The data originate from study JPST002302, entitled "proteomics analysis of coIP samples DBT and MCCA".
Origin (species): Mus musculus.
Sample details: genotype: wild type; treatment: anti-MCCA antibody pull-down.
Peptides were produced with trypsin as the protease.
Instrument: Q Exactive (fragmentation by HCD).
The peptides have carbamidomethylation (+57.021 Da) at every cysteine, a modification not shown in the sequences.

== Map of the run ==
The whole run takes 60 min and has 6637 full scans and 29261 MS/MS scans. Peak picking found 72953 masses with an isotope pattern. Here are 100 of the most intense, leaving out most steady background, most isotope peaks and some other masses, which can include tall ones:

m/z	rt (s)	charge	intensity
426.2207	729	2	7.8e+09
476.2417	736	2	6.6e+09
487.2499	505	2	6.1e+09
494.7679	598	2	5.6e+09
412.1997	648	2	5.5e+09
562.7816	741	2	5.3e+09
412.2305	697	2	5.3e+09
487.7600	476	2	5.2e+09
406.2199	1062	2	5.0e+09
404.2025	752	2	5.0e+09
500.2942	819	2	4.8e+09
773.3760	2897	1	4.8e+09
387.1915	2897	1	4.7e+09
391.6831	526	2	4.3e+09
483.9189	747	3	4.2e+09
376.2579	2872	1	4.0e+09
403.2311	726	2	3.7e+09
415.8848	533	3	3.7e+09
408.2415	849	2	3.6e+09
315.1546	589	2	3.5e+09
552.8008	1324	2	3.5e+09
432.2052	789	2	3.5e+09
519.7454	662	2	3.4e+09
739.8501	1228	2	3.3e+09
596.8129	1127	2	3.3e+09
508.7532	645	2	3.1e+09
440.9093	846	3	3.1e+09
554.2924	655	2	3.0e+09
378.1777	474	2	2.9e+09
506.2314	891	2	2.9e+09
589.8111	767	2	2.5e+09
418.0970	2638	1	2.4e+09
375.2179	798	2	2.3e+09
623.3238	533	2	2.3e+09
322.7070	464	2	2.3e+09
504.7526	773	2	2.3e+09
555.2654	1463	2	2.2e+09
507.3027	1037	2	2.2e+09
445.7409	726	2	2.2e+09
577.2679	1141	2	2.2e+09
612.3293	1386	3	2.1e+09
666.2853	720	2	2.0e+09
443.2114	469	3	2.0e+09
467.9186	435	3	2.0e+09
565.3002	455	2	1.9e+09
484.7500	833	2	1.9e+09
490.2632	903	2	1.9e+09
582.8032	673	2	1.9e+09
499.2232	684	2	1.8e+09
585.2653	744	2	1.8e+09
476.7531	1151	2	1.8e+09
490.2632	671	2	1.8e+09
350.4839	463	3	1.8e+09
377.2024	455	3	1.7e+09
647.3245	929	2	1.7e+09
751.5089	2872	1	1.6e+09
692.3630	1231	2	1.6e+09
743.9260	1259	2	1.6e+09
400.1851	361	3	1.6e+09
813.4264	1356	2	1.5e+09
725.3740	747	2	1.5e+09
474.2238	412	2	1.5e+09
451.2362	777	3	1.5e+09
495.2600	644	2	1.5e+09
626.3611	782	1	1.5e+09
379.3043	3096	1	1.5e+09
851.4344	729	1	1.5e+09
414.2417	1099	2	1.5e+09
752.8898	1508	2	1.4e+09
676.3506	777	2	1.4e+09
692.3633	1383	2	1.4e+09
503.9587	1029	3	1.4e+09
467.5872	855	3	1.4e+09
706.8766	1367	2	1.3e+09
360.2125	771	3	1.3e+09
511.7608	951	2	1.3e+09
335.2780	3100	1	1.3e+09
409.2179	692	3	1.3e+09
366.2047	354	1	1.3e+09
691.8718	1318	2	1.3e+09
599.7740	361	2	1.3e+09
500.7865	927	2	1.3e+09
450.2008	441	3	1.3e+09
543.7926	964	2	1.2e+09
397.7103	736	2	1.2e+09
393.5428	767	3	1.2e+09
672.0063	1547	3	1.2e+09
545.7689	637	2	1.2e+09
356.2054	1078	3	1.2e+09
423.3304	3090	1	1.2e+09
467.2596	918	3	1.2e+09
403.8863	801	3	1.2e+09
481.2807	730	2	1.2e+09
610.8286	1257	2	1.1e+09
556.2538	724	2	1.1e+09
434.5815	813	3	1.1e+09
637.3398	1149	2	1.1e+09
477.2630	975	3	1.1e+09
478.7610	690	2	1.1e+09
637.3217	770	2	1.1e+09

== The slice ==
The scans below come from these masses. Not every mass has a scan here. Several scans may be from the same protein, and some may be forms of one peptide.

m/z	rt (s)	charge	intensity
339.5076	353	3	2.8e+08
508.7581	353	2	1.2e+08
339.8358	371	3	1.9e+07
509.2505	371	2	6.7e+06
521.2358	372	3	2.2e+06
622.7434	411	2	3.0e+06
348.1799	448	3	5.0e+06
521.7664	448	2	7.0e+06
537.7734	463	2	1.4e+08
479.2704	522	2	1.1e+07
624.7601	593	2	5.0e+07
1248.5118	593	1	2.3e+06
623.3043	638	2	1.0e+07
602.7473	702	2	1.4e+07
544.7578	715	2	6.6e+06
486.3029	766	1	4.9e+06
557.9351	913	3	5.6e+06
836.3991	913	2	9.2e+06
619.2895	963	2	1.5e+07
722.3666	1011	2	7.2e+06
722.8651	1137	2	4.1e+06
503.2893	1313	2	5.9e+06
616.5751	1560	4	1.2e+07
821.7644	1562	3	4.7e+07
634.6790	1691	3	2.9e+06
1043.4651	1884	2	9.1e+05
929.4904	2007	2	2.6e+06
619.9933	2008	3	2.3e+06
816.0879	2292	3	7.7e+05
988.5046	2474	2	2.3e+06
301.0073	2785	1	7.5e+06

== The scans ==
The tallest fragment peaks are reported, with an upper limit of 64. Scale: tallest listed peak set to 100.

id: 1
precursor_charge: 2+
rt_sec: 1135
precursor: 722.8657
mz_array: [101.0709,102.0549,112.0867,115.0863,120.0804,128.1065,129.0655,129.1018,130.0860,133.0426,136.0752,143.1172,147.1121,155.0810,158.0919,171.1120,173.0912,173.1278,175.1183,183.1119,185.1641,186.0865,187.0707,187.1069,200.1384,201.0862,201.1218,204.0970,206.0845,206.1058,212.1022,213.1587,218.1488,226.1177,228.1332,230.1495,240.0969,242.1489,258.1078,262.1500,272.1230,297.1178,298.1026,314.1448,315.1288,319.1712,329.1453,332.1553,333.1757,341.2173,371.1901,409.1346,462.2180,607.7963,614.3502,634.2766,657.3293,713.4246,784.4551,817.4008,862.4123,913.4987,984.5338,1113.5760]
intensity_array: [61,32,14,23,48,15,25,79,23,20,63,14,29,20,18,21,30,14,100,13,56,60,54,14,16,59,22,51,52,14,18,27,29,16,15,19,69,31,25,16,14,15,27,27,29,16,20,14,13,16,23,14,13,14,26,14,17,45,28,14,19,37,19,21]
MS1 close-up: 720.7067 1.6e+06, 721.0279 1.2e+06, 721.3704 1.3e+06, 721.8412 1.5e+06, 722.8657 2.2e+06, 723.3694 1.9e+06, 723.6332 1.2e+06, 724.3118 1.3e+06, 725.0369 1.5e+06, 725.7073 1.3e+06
Likeliest peptide: TKLEAAVAEAEQQG (secure)
Fragment matches:
101.0709	immonium Q
186.0865	y2-H2O
187.0707	y2-NH3
204.0970	y2
713.4246	b7
913.4987	b9
102.0549	immonium E
315.1288	y3-NH3
784.4551	b8
314.1448	y3-H2O
614.3502	b6
1113.5760	b11
230.1495	b2
984.5338	b10
332.1553	y3

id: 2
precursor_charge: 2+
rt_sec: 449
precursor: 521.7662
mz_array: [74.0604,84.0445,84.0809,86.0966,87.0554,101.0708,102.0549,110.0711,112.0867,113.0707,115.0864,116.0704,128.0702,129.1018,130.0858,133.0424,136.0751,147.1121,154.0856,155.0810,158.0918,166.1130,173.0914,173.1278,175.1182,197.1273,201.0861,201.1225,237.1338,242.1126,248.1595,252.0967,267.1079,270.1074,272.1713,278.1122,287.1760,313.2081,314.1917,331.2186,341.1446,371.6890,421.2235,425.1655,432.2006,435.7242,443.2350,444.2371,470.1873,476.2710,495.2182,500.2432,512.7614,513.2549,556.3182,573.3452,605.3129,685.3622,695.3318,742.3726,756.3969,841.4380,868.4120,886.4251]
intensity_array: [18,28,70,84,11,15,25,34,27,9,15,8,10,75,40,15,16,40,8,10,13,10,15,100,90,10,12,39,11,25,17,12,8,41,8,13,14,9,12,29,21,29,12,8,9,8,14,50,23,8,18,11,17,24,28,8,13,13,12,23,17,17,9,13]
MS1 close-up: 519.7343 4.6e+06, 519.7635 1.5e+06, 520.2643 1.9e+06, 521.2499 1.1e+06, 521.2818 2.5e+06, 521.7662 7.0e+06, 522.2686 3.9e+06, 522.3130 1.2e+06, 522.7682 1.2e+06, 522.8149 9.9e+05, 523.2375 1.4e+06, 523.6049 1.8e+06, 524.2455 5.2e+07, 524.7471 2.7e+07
Likeliest peptide: (+26.02)-ENAELERR (probable)
Fragment matches:
175.1182	y1
86.0966	immonium L/I
444.2371	y7++
270.1074	b2
331.2186	y2
84.0445	immonium E-H2O
556.3182	y4-NH3
112.0867	immonium R-NH3
242.1126	a2
102.0549	immonium E
513.2549	parent-NH3++
470.1873	b4
341.1446	b3
512.7614	parent-H2O++
756.3969	y6-NH3
443.2350	y3-NH3
287.1760	y4++
685.3622	y5-NH3
158.0918	y1-NH3
314.1917	y2-NH3
252.0967	b2-H2O
87.0554	immonium N
128.0702	a1
868.4120	b7
313.2081	y2-H2O
573.3452	y4
435.7242	y7-NH3++

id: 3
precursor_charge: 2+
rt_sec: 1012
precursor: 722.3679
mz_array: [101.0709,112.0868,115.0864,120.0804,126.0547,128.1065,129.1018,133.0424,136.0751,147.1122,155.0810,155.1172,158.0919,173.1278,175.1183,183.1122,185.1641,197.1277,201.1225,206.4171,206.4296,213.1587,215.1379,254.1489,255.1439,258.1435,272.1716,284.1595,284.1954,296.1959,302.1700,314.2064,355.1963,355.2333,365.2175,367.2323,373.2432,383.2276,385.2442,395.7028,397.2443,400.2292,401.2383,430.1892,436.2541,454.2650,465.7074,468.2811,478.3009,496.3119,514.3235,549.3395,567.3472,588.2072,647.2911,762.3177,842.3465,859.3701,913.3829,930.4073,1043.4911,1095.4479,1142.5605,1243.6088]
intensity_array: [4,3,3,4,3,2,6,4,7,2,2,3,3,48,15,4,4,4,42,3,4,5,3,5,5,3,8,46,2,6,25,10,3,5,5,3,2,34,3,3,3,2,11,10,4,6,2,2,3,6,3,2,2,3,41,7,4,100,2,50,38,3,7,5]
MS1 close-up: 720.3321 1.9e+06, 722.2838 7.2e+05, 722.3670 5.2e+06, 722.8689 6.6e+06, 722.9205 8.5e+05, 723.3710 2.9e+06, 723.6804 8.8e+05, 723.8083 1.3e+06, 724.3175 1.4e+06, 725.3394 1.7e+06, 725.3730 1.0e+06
Likeliest peptide: SITVLAPDSCQPR (secure)
Fragment matches:
859.3701	y7
930.4073	y8
173.1278	a2
284.1595	b3-H2O
201.1225	b2
647.2911	y5
1043.4911	y9
383.2276	b4-H2O
302.1700	b3
175.1183	y1
401.2383	b4
430.1892	y7++
314.2064	internal ITV
272.1716	y2
1142.5605	y10
762.3177	y6
296.1959	internal ITV-H2O
496.3119	b5-H2O
213.1587	internal VL
1243.6088	y11
255.1439	y2-NH3
842.3465	y7-NH3
183.1122	b2-H2O
185.1641	internal VL-CO
197.1277	internal IT-H2O
101.0709	immonium Q
133.0424	immonium C(cam)
112.0868	immonium R-NH3
514.3235	b5
588.2072	internal PDSCQ
385.2442	internal TVLA
158.0919	y1-NH3
215.1379	internal IT
913.3829	y8-NH3
567.3472	b6-H2O
284.1954	internal VLA
400.2292	y3
465.7074	y8++
373.2432	a4

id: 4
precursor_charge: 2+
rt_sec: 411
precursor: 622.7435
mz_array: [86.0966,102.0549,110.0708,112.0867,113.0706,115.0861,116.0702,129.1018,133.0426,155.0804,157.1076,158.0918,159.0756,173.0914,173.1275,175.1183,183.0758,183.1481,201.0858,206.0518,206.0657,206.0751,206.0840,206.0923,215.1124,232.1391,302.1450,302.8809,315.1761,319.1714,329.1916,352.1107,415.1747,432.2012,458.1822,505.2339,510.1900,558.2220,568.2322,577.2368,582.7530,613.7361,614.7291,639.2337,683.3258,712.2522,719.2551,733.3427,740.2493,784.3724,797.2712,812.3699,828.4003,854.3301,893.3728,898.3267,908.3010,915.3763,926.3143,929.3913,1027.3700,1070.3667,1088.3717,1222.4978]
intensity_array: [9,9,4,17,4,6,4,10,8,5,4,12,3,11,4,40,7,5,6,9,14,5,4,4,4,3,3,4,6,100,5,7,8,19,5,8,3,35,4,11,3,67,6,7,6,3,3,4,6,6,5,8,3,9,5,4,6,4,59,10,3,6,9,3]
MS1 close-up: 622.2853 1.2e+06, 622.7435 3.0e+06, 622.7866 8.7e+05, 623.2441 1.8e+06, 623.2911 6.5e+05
Likeliest peptide: EAECVEADSGR, carrying a sodium ion in place of a proton (+21.982 Da) at an undetermined site (probable)
Fragment matches:
319.1714	y3
613.7361	parent-H2O++
926.3143	b8
175.1183	y1
558.2220	y10++
112.0867	immonium R-NH3
158.0918	y1-NH3
173.0914	a2
102.0549	a1
505.2339	y5
133.0426	immonium C(cam)
183.0758	b2-H2O
352.1107	b3
740.2493	b6
1070.3667	b10
908.3010	b8-H2O
201.0858	b2
893.3728	y8
157.1076	y1-H2O
733.3427	y7
215.1124	y2-NH3
232.1391	y2
1027.3700	y9-NH3
712.2522	a6
302.1450	y3-NH3

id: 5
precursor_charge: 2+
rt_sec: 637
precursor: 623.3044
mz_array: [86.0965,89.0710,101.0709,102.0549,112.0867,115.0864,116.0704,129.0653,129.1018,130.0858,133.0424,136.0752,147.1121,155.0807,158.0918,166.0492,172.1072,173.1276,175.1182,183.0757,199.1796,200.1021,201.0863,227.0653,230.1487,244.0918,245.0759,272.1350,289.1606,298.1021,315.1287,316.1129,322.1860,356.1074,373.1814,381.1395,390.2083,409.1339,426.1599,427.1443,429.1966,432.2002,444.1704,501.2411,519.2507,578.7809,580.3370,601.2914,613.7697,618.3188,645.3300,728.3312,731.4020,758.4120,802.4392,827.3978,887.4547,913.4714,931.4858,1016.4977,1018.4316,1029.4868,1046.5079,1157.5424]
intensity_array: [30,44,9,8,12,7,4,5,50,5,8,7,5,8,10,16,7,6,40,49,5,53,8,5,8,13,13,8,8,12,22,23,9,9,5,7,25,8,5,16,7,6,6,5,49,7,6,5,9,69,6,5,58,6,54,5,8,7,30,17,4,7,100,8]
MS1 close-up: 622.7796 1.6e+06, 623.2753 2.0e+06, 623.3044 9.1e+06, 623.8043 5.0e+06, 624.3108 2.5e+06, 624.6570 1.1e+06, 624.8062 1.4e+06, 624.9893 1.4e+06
Likeliest peptide: AQDEALVETNR (favoured)
Fragment matches:
1046.5079	y9
618.3188	y5
731.4020	y6
802.4392	y7
200.1021	b2
519.2507	y4
183.0757	b2-NH3
175.1182	y1
86.0965	immonium L/I
931.4858	y8
390.2083	y3
316.1129	internal DEA
315.1287	b3
427.1443	b4-NH3
244.0918	internal QD
245.0759	internal DE
112.0867	immonium R-NH3
298.1021	b3-NH3
158.0918	y1-NH3
101.0709	immonium Q
272.1350	y2-NH3
102.0549	immonium E
289.1606	y2
1157.5424	y10-NH3
201.0863	internal EA
578.7809	y10-H2O++
429.1966	internal DEAL
913.4714	y8-H2O
172.1072	a2
1029.4868	y9-NH3
444.1704	b4
227.0653	internal DE-H2O
373.1814	y3-NH3
501.2411	y4-H2O
426.1599	b4-H2O
601.2914	y5-NH3

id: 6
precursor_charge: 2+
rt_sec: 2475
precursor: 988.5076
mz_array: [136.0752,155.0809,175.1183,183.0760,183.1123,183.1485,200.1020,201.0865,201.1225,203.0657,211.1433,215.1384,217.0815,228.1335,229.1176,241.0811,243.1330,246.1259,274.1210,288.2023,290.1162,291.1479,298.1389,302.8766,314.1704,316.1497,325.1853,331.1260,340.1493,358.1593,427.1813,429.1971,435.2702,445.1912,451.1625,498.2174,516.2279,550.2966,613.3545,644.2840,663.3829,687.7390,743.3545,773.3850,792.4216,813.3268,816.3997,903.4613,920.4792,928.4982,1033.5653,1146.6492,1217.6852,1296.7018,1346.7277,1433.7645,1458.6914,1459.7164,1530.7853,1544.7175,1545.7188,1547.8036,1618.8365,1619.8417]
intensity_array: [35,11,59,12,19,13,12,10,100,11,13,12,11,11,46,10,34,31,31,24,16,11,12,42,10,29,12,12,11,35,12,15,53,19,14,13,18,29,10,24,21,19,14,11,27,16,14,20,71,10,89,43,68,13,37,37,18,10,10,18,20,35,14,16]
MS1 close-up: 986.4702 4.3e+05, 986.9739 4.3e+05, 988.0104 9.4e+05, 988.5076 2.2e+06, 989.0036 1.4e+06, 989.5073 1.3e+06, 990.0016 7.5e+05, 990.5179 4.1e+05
Likeliest peptide: DLEANSEALIQEIDFLR (probable)
Fragment matches:
201.1225	a2
1033.5653	y8
920.4792	y7
1217.6852	y10
175.1183	y1
435.2702	y3
229.1176	b2
1146.6492	y9
1433.7645	y12
1346.7277	y11
1547.8036	y13
358.1593	b3
243.1330	internal LE
550.2966	y4
792.4216	y6
288.2023	y2
663.3829	y5
903.4613	y7-NH3
1619.8417	y14 M+1
813.3268	b8-NH3
429.1971	b4
1618.8365	y14
215.1384	internal LE-CO
183.0760	internal EA-H2O
331.1260	internal NSE
217.0815	internal SE
340.1493	b3-H2O
314.1704	internal LEA
1530.7853	y13-NH3
201.0865	internal EA

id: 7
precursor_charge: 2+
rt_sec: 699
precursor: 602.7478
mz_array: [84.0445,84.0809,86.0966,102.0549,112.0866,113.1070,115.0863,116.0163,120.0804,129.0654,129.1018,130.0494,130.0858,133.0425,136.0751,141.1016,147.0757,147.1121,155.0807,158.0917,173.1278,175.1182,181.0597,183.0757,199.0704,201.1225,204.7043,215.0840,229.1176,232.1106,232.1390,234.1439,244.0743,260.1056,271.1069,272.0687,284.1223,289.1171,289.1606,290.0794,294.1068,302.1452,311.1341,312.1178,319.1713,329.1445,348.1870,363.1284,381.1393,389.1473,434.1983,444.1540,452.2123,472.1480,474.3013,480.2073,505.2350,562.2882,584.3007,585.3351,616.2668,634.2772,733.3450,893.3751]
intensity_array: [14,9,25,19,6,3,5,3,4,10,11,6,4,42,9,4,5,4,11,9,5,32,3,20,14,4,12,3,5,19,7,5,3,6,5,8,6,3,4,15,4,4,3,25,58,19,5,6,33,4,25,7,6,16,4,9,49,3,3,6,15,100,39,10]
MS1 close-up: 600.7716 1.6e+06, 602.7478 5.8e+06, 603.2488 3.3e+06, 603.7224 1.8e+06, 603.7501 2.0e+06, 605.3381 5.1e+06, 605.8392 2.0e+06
Compared with scan 4, this peptide measures about 39.99 Da lighter. Recurring here: that scan's y1, y2, y3, y5, y7 and y8. Moved by the same mass: scan 4's b3 to 312.1178.
Likeliest peptide: EAE(-18.01)CVEADSGR (uncertain); E(-18.01)AECVEADSGR (outside chance)
Fragment matches (top candidate):
634.2772	y6
319.1713	y3
505.2350	y5
133.0425	immonium C(cam)
733.3450	y7
175.1182	y1
312.1178	b3
434.1983	y4
183.0757	b2-H2O
102.0549	a1
232.1106	internal CV-CO
472.1480	b4
616.2668	y6-H2O
84.0445	immonium E-H2O
893.3751	y8
158.0917	y1-NH3
272.0687	internal E(-18.01)C
232.1390	y2
444.1540	a4
284.1223	a3
112.0866	immonium R-NH3
260.1056	internal CV
229.1176	internal VE
201.1225	internal VE-CO
294.1068	b3-H2O
389.1473	internal CVE
302.1452	y3-NH3
244.0743	internal E(-18.01)C-CO

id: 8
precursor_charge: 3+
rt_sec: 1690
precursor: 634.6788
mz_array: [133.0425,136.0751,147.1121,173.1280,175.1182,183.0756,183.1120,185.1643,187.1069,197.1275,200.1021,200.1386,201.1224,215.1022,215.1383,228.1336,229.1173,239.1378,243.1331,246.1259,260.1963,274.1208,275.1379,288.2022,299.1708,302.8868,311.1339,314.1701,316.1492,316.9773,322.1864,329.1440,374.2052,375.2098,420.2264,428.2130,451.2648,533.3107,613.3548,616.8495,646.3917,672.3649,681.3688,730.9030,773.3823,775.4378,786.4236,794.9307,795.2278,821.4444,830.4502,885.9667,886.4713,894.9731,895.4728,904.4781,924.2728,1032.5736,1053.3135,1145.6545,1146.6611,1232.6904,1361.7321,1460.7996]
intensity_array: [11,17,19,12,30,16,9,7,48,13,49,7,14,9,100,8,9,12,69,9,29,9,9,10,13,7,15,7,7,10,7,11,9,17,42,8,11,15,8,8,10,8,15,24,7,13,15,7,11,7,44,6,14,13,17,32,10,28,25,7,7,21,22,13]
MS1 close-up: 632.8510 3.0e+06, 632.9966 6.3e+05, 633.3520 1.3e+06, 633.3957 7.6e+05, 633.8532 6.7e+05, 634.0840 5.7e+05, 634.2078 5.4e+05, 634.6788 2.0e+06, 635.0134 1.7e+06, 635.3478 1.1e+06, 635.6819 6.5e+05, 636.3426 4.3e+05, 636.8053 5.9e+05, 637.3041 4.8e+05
Likeliest peptide: LEAQVESLKEELLCLK (uncertain); LEAQVESLKEELICLK (uncertain)
Fragment matches (top candidate):
215.1383	a2
243.1331	b2
200.1021	internal AQ
830.4502	y14++
420.2264	y3
904.4781	y7
260.1963	y2
1032.5736	y8
730.9030	y12++
1361.7321	y11
1232.6904	y10
147.1121	y1
895.4728	y15++ M+1
533.3107	y4
786.4236	y13-NH3++
681.3688	y11++
311.1339	internal EAQ-H2O
886.4713	y7-H2O
201.1224	internal SL
1460.7996	y12
894.9731	y15++
299.1708	internal AQV
775.4378	y6
173.1280	internal SL-CO
133.0425	immonium C(cam)
329.1440	internal EAQ
646.3917	y5
183.1120	internal SL-H2O
246.1259	internal LC-CO
274.1208	internal LC
229.1173	internal VE
672.3649	y11-H2O++
616.8495	y10++
428.2130	internal EAQV
228.1336	internal QV
200.1386	internal QV-CO
1145.6545	y9
1146.6611	y9 M+1
316.1492	internal VES
314.1701	b3
794.9307	y13++
821.4444	y14-H2O++
885.9667	y15-H2O++

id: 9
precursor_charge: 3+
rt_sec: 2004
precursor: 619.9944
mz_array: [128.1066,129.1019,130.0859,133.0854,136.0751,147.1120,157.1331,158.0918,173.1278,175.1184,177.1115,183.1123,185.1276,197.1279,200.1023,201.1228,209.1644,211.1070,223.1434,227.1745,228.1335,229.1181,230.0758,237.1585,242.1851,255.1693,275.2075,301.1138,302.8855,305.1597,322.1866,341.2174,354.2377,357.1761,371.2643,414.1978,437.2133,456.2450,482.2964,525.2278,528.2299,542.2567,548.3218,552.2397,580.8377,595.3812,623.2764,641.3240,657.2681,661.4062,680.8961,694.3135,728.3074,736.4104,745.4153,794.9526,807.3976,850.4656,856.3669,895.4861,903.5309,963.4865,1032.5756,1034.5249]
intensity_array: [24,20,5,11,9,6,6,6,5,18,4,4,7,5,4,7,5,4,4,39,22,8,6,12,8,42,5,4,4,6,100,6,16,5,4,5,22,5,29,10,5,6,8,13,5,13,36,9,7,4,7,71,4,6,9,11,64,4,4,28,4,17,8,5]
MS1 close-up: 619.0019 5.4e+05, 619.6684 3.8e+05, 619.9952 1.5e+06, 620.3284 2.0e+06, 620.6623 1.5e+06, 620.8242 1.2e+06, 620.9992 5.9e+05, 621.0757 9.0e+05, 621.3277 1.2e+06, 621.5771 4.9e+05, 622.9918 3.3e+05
Likeliest peptide: (+27.99)-IVLQIDNARLAADDFR (probable)
From: Keratin, type I cytoskeletal 19 (Krt19, P19001) (or a close relative)
Fragment matches:
322.1866	y2
694.3135	y6
807.3976	y7
623.2764	y5
482.2964	b4
895.4861	b8
437.2133	y3
175.1184	y1
354.2377	b3
552.2397	y4
595.3812	b5
229.1181	internal ID
201.1228	internal ID-CO
185.1276	internal LA
158.0918	y1-NH3
230.0758	internal DN
305.1597	y2-NH3
341.2174	internal VLQ
157.1331	internal LA-CO
414.1978	internal IDNA
357.1761	internal QID
223.1434	b2-H2O
301.1138	internal DNA

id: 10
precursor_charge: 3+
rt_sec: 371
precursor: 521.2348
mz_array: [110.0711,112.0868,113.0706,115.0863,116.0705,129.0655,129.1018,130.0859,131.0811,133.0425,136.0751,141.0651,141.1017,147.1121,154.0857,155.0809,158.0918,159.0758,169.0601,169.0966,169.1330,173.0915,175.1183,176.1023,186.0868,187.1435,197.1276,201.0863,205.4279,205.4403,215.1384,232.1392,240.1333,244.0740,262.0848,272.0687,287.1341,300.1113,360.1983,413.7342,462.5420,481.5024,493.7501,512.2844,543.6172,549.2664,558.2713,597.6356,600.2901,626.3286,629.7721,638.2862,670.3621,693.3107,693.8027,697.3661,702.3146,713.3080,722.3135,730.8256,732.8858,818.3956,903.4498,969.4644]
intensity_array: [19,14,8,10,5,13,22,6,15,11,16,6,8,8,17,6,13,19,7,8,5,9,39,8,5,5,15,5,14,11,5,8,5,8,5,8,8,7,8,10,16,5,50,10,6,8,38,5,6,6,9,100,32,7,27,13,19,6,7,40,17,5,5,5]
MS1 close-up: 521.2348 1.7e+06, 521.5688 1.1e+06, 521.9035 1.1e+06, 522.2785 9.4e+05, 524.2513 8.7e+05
Likeliest peptide: TGQCECRPNVQGR (secure)
From: Laminin subunit alpha-2 (Lama2, Q60675)
Fragment matches:
638.2862	y10++
493.7501	y8++
730.8256	y12++
175.1183	y1
558.2713	y9++
670.3621	y6
693.8027	y11-NH3++
702.3146	y11++
159.0758	b2
131.0811	a2
112.0868	immonium R-NH3
158.0918	y1-NH3
133.0425	immonium C(cam)
413.7342	y7++
629.7721	y10-NH3++
360.1983	y3
549.2664	y9-H2O++
232.1392	y2
287.1341	b3
693.3107	y11-H2O++
722.3135	y12-NH3++
141.0651	b2-H2O
969.4644	y8-NH3
186.0868	internal GQ

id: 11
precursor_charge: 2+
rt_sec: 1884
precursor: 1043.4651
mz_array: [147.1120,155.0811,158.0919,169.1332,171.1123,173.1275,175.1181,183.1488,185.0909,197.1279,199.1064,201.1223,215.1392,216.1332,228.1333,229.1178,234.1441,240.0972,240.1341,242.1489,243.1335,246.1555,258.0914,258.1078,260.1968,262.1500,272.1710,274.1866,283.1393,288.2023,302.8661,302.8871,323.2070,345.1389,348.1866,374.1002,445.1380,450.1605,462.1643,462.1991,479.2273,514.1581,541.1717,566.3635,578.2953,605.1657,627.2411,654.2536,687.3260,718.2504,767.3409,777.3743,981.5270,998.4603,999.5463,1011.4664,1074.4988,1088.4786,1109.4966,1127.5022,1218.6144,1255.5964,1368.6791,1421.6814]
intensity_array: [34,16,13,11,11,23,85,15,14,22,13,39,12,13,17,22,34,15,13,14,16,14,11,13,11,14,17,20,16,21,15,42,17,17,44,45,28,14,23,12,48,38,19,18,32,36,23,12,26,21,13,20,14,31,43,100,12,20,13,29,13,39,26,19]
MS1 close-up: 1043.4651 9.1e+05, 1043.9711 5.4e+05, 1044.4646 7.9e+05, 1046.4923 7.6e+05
Likeliest peptide: (-17.03)-QDM(+15.99)ACLLKEYQEVMNSK (secure)
Fragment matches:
1011.4664	parent-CH4SO++
479.2273	y4
374.1002	b3
348.1866	y3
1255.5964	y10
605.1657	b5
147.1120	y1
234.1441	y2
578.2953	y5
998.4603	y8
1127.5022	y9
445.1380	b4
1368.6791	y11
718.2504	b6
1088.4786	b9
541.1717	b5-CH4SO
1109.4966	y9-H2O
216.1332	y2-H2O
767.3409	b7-CH4SO
462.1991	y4-NH3
654.2536	b6-CH4SO

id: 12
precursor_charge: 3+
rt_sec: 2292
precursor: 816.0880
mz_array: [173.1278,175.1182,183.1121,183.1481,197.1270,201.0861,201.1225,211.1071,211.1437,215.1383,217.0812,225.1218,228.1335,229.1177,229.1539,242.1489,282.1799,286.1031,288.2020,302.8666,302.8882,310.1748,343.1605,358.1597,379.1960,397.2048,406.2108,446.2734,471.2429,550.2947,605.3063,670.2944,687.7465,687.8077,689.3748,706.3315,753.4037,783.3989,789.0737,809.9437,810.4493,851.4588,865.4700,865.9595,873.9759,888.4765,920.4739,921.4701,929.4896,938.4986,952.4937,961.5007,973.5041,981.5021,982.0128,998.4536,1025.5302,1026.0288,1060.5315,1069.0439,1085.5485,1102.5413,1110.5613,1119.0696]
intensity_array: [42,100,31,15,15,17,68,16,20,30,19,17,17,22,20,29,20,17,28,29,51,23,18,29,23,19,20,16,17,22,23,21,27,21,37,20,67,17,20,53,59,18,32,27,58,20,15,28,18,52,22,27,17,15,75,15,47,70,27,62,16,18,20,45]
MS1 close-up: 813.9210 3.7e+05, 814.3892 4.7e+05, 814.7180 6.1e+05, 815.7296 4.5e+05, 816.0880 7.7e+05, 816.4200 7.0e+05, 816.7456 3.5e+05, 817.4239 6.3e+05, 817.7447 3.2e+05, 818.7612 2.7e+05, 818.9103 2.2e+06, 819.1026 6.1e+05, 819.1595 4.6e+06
Likeliest peptide: Q(-17.03)VVSSSEQLQSYQAEIIELRR (favoured)
Fragment matches:
175.1182	y1
982.0128	y16++
1026.0288	y17++ M+1
753.4037	y12++
1069.0439	y18++
810.4493	y13++ M+1
873.9759	y14++
809.9437	y13++
938.4986	y15++
1025.5302	y17++
689.3748	y11++
865.4700	y14-NH3++
183.1121	a2
242.1489	internal QL
1060.5315	y18-NH3++
379.1960	b4-H2O
310.1748	b3
282.1799	a3
397.2048	b4
217.0812	internal SE
929.4896	y15-H2O++
973.5041	y16-NH3++
201.0861	internal AE
211.1071	b2

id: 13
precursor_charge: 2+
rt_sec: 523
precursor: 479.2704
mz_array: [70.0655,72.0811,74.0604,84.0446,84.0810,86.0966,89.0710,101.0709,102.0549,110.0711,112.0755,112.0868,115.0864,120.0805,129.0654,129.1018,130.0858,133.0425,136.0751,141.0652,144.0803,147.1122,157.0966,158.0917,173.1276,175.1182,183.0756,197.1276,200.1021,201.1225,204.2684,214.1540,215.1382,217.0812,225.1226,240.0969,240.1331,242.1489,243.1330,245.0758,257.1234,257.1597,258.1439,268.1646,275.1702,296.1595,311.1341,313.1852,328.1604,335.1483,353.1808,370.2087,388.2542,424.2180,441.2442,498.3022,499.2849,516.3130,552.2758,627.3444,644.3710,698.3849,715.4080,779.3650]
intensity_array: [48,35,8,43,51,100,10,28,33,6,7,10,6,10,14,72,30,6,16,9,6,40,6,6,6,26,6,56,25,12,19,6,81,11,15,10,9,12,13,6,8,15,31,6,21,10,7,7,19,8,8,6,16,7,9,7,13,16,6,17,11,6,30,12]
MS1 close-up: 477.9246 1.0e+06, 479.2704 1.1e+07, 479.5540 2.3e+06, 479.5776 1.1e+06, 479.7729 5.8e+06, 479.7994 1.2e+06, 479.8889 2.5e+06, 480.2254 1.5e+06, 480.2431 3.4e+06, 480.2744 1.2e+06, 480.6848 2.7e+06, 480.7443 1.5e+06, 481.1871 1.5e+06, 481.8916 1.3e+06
Likeliest peptide: ELAQQIQK (secure)
From: Eukaryotic initiation factor 4A-I (Eif4a1, P60843) (or a close relative)
Fragment matches:
86.0966	immonium L/I
215.1382	a2
129.1018	y1-H2O
84.0810	immonium K-NH3
84.0446	immonium E-H2O
147.1122	y1
102.0549	a1
258.1439	y2-NH3
715.4080	y6
130.0858	y1-NH3
101.0709	immonium Q
200.1021	internal AQ
275.1702	y2
328.1604	internal AQQ
627.3444	y5-NH3
516.3130	y4
388.2542	y3
257.1597	y2-H2O
225.1226	b2-H2O
499.2849	y4-NH3
243.1330	b2
242.1489	internal QI
644.3710	y5
296.1595	b3-H2O
441.2442	internal LAQQ
257.1234	internal QQ
313.1852	internal LAQ
498.3022	y4-H2O
424.2180	b4-H2O
698.3849	y6-NH3
552.2758	b5-H2O
370.2087	internal QQI
214.1540	internal QI-CO

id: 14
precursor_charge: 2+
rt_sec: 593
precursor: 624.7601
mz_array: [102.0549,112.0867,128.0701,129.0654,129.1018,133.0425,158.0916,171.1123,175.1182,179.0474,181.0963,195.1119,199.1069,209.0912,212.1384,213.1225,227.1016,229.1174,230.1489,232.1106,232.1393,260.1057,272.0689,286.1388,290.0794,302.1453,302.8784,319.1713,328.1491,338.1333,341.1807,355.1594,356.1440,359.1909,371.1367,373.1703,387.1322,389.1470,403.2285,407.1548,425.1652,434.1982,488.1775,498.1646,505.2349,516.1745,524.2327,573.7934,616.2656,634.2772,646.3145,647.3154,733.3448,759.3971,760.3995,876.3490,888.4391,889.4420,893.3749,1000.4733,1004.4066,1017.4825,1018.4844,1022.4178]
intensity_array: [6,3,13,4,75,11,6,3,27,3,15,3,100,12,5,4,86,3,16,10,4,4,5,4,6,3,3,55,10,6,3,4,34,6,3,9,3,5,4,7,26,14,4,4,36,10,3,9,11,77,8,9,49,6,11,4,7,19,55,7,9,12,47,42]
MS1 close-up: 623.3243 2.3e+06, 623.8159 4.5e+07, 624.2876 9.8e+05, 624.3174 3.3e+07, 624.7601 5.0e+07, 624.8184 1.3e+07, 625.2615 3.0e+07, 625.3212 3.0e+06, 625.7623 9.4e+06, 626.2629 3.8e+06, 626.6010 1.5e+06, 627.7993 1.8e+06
Compared with scan 4, the neutral mass is about 4.03 Da heavier. The peaks in common include scan 4's y1, y2, y3, y5, y7 and y8. Moved by the same mass: scan 4's b3 to 356.1440.
Likeliest peptide: (+26.02)-EAECVEADSGR (probable)
Fragment matches:
199.1069	a2
227.1016	b2
634.2772	y6
893.3749	y8
319.1713	y3
733.3448	y7
1022.4178	y9
505.2349	y5
356.1440	b3
175.1182	y1
434.1982	y4
128.0701	a1
209.0912	b2-H2O
616.2656	y6-H2O
133.0425	immonium C(cam)
516.1745	b4
328.1491	a3
232.1106	internal CV-CO
1004.4066	y9-H2O
102.0549	immonium E
290.0794	internal EC
158.0916	y1-NH3
338.1333	b3-H2O
389.1470	internal ECV
272.0689	internal EC-H2O
488.1775	a4
232.1393	y2
876.3490	y8-NH3
260.1057	internal CV
498.1646	b4-H2O
302.1453	y3-NH3
371.1367	internal ECV-H2O
112.0867	immonium R-NH3
229.1174	internal VE

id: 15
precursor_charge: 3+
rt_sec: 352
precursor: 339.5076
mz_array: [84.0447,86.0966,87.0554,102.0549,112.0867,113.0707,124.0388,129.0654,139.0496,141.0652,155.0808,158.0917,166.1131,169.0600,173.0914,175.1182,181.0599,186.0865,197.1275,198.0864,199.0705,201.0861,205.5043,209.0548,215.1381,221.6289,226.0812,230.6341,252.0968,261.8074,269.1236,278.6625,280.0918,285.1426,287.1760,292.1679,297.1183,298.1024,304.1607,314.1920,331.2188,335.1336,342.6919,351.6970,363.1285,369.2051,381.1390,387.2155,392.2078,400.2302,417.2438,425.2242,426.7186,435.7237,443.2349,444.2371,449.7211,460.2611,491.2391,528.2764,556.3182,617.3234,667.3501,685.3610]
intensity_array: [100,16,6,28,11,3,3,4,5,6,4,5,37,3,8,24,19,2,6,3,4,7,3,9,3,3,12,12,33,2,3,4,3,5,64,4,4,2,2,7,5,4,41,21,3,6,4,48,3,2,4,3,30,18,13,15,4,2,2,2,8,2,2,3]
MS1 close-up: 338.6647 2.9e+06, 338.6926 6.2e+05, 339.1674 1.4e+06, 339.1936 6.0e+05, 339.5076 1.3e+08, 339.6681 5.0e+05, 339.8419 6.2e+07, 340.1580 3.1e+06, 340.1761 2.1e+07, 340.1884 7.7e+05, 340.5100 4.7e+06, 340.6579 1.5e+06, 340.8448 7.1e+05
Relative to scan 2, the neutral mass is about 26.02 Da lighter. The peaks in common include that scan's y1, y2, y4++ and y7++.
Likeliest peptide: ENAELERR (secure)
Fragment matches:
84.0447	immonium E-H2O
287.1760	y4++
387.2155	y6++
342.6919	y5-H2O++
166.1131	y2++
102.0549	a1
175.1182	y1
351.6970	y5++
435.7237	y7-NH3++
86.0966	immonium L/I
444.2371	y7++
443.2349	y3-NH3
226.0812	b2-H2O
230.6341	y3++
112.0867	immonium R-NH3
556.3182	y4-NH3
173.0914	internal AE-CO
314.1920	y2-NH3
201.0861	internal AE
87.0554	immonium N
158.0917	y1-NH3
331.2188	y2
297.1183	b3-H2O
278.6625	y4-NH3++
221.6289	y3-H2O++
685.3610	y5-NH3
186.0865	internal NA
298.1024	b3-NH3
528.2764	internal ELER
460.2611	y3

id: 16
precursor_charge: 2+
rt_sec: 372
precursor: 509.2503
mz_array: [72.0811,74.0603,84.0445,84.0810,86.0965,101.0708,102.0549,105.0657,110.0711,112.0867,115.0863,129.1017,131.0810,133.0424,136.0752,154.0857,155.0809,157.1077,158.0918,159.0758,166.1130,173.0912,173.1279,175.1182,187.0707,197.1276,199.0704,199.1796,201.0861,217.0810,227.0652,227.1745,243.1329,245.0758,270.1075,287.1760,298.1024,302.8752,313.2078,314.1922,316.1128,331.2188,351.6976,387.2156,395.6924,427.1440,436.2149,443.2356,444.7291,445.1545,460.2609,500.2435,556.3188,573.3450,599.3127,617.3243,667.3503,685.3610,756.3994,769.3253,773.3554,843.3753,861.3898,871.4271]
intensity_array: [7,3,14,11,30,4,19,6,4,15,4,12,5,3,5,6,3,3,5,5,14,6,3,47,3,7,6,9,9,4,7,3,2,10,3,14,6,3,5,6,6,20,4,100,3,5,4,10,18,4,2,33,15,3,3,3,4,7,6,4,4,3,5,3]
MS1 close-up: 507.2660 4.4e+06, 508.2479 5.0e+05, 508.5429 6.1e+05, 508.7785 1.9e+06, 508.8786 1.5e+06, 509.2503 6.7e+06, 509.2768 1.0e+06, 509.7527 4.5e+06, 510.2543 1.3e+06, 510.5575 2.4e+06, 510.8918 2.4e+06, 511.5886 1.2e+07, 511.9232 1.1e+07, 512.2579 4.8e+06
Relative to scan 15, this peptide measures about 0.99 Da heavier. The peaks in common include that scan's y1, y2, y3, y4++, y5++ and y6++. Moved by the same mass, divided by the ion's charge: that scan's y7++ to 444.7291.
Likeliest peptide: EN(+0.98)AELERR (secure)
Fragment matches:
387.2156	y6++
175.1182	y1
500.2435	parent-H2O++
86.0965	immonium L/I
331.2188	y2
102.0549	a1
444.7291	y7++
556.3188	y4-NH3
112.0867	immonium R-NH3
287.1760	y4++
84.0445	immonium E-H2O
443.2356	y3-NH3
245.0758	b2
201.0861	internal AE
227.0652	b2-H2O
685.3610	y5-NH3
173.0912	internal AE-CO
314.1922	y2-NH3
316.1128	b3
298.1024	b3-H2O
756.3994	y6-NH3
158.0918	y1-NH3
427.1440	b4-H2O
313.2078	y2-H2O
159.0758	internal N(+0.98)A-CO
351.6976	y5++
217.0810	a2
436.2149	y7-NH3++
445.1545	b4
573.3450	y4
843.3753	b7
187.0707	internal N(+0.98)A
871.4271	y7-NH3
157.1077	y1-H2O
243.1329	internal EL
460.2609	y3

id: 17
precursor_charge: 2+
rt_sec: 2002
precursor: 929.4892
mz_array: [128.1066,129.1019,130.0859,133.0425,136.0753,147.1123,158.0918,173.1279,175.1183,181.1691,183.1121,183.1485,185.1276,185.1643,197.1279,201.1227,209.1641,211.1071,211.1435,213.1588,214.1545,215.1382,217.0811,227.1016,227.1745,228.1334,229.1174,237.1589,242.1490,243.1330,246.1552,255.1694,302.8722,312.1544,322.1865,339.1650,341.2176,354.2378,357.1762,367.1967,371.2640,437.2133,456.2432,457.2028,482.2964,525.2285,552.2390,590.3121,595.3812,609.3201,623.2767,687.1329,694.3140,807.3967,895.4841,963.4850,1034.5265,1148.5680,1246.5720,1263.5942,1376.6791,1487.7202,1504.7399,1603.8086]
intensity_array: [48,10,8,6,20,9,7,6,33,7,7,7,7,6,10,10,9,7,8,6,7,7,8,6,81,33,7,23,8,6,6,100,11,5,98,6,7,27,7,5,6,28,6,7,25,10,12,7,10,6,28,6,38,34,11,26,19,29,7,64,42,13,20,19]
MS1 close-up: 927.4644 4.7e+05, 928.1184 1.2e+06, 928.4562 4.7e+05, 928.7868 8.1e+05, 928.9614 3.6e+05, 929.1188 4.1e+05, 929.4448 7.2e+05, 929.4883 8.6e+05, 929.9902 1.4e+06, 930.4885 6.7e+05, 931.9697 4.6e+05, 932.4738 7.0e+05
The same neutral mass as scan 9, at another charge and at about the same time. The peaks in common include scan 9's b8, y1, y2, y3, y4, y5, y6 and y7.
Likeliest peptide: (+27.99)-IVLQIDNARLAADDFR (probable)
From: Keratin, type I cytoskeletal 19 (Krt19, P19001) (or a close relative)
Fragment matches:
322.1865	y2
1263.5942	y11
1376.6791	y12
694.3140	y6
807.3967	y7
175.1183	y1
1148.5680	y10
437.2133	y3
623.2767	y5
354.2378	b3
482.2964	b4
1504.7399	y13
1034.5265	y9
1487.7202	y13-NH3
552.2390	y4
895.4841	b8
595.3812	b5
201.1227	internal ID-CO
242.1490	internal LQ
357.1762	internal QID
214.1545	internal LQ-CO
185.1276	internal LA
341.2176	internal VLQ
158.0918	y1-NH3
1246.5720	y11-NH3
229.1174	internal ID
213.1588	a2

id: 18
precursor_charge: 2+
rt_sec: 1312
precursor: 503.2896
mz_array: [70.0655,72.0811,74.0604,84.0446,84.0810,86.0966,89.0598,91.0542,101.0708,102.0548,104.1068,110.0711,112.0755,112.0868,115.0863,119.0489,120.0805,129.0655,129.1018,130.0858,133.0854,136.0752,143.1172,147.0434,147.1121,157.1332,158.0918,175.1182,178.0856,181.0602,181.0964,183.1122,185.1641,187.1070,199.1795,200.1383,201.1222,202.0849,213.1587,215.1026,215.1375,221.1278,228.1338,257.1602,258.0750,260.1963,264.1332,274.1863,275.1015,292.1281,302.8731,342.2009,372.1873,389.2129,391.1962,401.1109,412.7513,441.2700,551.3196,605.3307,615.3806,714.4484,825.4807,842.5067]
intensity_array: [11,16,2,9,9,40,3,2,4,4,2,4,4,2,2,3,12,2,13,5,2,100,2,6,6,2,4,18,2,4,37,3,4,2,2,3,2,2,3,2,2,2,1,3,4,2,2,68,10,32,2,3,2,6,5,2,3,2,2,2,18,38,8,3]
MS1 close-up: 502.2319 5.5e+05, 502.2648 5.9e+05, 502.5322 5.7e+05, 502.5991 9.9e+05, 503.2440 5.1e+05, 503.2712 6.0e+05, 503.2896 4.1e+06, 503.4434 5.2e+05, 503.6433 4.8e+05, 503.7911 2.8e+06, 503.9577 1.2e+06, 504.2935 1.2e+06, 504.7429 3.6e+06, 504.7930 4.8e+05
Likeliest peptide: YQVEVIVR (secure)
From: Taste receptor type 1 member 1 (Tas1r1, Q99PG6)
Fragment matches:
136.0752	immonium Y
274.1863	y2
86.0966	immonium L/I
714.4484	y6
292.1281	b2
615.3806	y5
175.1182	y1
72.0811	immonium V
275.1015	b2-NH3
84.0446	immonium E-H2O
825.4807	y7-NH3
391.1962	b3
185.1641	internal VI-CO
101.0708	immonium Q
158.0918	y1-NH3
102.0548	immonium E
257.1602	y2-NH3
213.1587	internal VI
412.7513	y7-H2O++
842.5067	y7
342.2009	internal EVI
200.1383	internal QV-CO
264.1332	a2
441.2700	internal VEVI
112.0868	immonium R-NH3
228.1338	internal QV

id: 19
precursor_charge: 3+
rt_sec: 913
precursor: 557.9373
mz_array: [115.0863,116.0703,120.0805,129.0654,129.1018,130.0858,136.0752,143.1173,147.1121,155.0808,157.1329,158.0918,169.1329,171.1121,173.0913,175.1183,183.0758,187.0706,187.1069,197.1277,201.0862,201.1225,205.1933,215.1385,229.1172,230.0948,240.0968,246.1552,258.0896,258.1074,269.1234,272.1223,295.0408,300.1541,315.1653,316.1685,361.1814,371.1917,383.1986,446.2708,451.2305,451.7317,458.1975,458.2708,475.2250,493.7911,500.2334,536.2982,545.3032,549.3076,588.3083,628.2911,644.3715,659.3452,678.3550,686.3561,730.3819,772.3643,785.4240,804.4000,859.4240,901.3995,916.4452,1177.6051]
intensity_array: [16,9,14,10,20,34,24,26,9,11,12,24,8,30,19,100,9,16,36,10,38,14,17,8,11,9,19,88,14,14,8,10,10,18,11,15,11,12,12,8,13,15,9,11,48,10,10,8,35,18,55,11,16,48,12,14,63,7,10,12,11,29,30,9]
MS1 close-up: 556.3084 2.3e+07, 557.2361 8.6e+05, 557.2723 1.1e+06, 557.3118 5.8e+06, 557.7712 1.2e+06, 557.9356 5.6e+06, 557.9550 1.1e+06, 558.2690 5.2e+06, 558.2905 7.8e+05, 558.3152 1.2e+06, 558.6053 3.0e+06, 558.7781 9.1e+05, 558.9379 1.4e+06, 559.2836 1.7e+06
Likeliest peptide: VAEAEQQGEAALNDAR (secure)
Fragment matches:
175.1183	y1
246.1552	y2
730.3819	y7
588.3083	y5
659.3452	y6
475.2250	y4
201.0862	internal AE
916.4452	y9
171.1121	b2
143.1173	a2
158.0918	y1-NH3
173.0913	internal AE-CO
240.0968	internal EQ-H2O
300.1541	b3
187.0706	internal GE
258.1074	internal EQ
371.1917	b4
628.2911	b6
361.1814	y3
859.4240	y8
500.2334	b5
272.1223	internal AEA
183.0758	internal AE-H2O
458.1975	y4-NH3

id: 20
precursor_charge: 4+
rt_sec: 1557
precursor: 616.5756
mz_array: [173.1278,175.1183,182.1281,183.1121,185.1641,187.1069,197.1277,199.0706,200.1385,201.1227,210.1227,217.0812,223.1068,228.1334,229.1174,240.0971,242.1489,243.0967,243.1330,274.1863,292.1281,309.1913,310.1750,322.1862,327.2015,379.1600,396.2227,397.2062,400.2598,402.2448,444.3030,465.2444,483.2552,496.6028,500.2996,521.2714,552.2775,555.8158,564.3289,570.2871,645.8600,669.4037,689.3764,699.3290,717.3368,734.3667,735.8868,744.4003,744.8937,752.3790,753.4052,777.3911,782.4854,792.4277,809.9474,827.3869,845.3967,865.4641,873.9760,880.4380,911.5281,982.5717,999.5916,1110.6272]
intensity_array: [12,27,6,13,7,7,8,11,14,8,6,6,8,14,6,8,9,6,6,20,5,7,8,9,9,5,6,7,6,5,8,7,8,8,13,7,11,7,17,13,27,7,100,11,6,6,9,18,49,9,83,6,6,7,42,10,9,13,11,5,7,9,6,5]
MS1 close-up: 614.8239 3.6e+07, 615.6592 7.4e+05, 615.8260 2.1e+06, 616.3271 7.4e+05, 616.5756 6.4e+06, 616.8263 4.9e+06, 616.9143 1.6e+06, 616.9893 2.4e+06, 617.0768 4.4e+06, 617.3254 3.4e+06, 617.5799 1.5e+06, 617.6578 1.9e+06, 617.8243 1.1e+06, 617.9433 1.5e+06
Likeliest peptide: QVVSSSEQLQSYQAEIIELRR (secure)
Fragment matches:
689.3764	y11++
753.4052	y12++
744.8937	y12-NH3++
809.9474	y13++
175.1183	y1
645.8600	y10++
744.4003	y12-H2O++
564.3289	y9++
228.1334	b2
200.1385	a2
865.4641	y14-NH3++
500.2996	y8++
570.2871	b6-H2O
199.0706	internal SE-H2O
873.9760	y14++
699.3290	b7-H2O
827.3869	b8-H2O
845.3967	b8
327.2015	b3
242.1489	internal QL
982.5717	y8-NH3
444.3030	y3
310.1750	b3-NH3
483.2552	b5-H2O
397.2062	b4-NH3
187.1069	internal VS
669.4037	y5-NH3
555.8158	y9-NH3++
309.1913	b3-H2O
911.5281	y7-NH3
400.2598	y6++
210.1227	b2-H2O
999.5916	y8
717.3368	b7
217.0812	internal SE
396.2227	b4-H2O
782.4854	y6-NH3
243.1330	internal EI
1110.6272	y9-NH3
379.1600	internal QSY
292.1281	internal YQ

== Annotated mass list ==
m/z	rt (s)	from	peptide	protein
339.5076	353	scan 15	ENAELERR	-
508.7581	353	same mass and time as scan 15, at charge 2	ENAELERR	-
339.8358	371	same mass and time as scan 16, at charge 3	EN(+0.98)AELERR	-
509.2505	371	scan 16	EN(+0.98)AELERR	-
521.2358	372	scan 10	TGQCECRPNVQGR	Lama2
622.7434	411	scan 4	EAECVEADSGR with a sodium ion in place of a proton (+21.982 Da); the site is not settled	-
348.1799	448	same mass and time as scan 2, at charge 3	(+26.02)-ENAELERR	-
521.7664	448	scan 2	(+26.02)-ENAELERR	-
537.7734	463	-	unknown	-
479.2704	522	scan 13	ELAQQIQK	Eif4a1 (or a close relative)
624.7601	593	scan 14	(+26.02)-EAECVEADSGR	-
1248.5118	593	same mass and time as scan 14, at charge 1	(+26.02)-EAECVEADSGR	-
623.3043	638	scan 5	AQDEALVETNR (uncertain)	-
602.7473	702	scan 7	EAE(-18.01)CVEADSGR (site uncertain)	-
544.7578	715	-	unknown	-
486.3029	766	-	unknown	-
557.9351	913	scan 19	VAEAEQQGEAALNDAR	-
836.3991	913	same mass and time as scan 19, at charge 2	VAEAEQQGEAALNDAR	-
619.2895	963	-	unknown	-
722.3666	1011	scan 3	SITVLAPDSCQPR	-
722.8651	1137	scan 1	TKLEAAVAEAEQQG	-
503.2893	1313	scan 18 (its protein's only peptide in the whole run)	YQVEVIVR	Tas1r1 (rests on one peptide)
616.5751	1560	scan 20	QVVSSSEQLQSYQAEIIELRR	-
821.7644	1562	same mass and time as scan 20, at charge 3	QVVSSSEQLQSYQAEIIELRR	-
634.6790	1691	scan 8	LEAQVESLKEELLCLK (I or L uncertain)	-
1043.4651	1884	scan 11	(-17.03)-QDM(+15.99)ACLLKEYQEVMNSK	-
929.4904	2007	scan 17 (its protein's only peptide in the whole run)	(+27.99)-IVLQIDNARLAADDFR	Krt19 (or a close relative) (rests on one peptide)
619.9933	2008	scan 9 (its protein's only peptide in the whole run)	(+27.99)-IVLQIDNARLAADDFR	Krt19 (or a close relative) (rests on one peptide)
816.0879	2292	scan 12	Q(-17.03)VVSSSEQLQSYQAEIIELRR (uncertain)	-
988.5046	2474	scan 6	DLEANSEALIQEIDFLR	-
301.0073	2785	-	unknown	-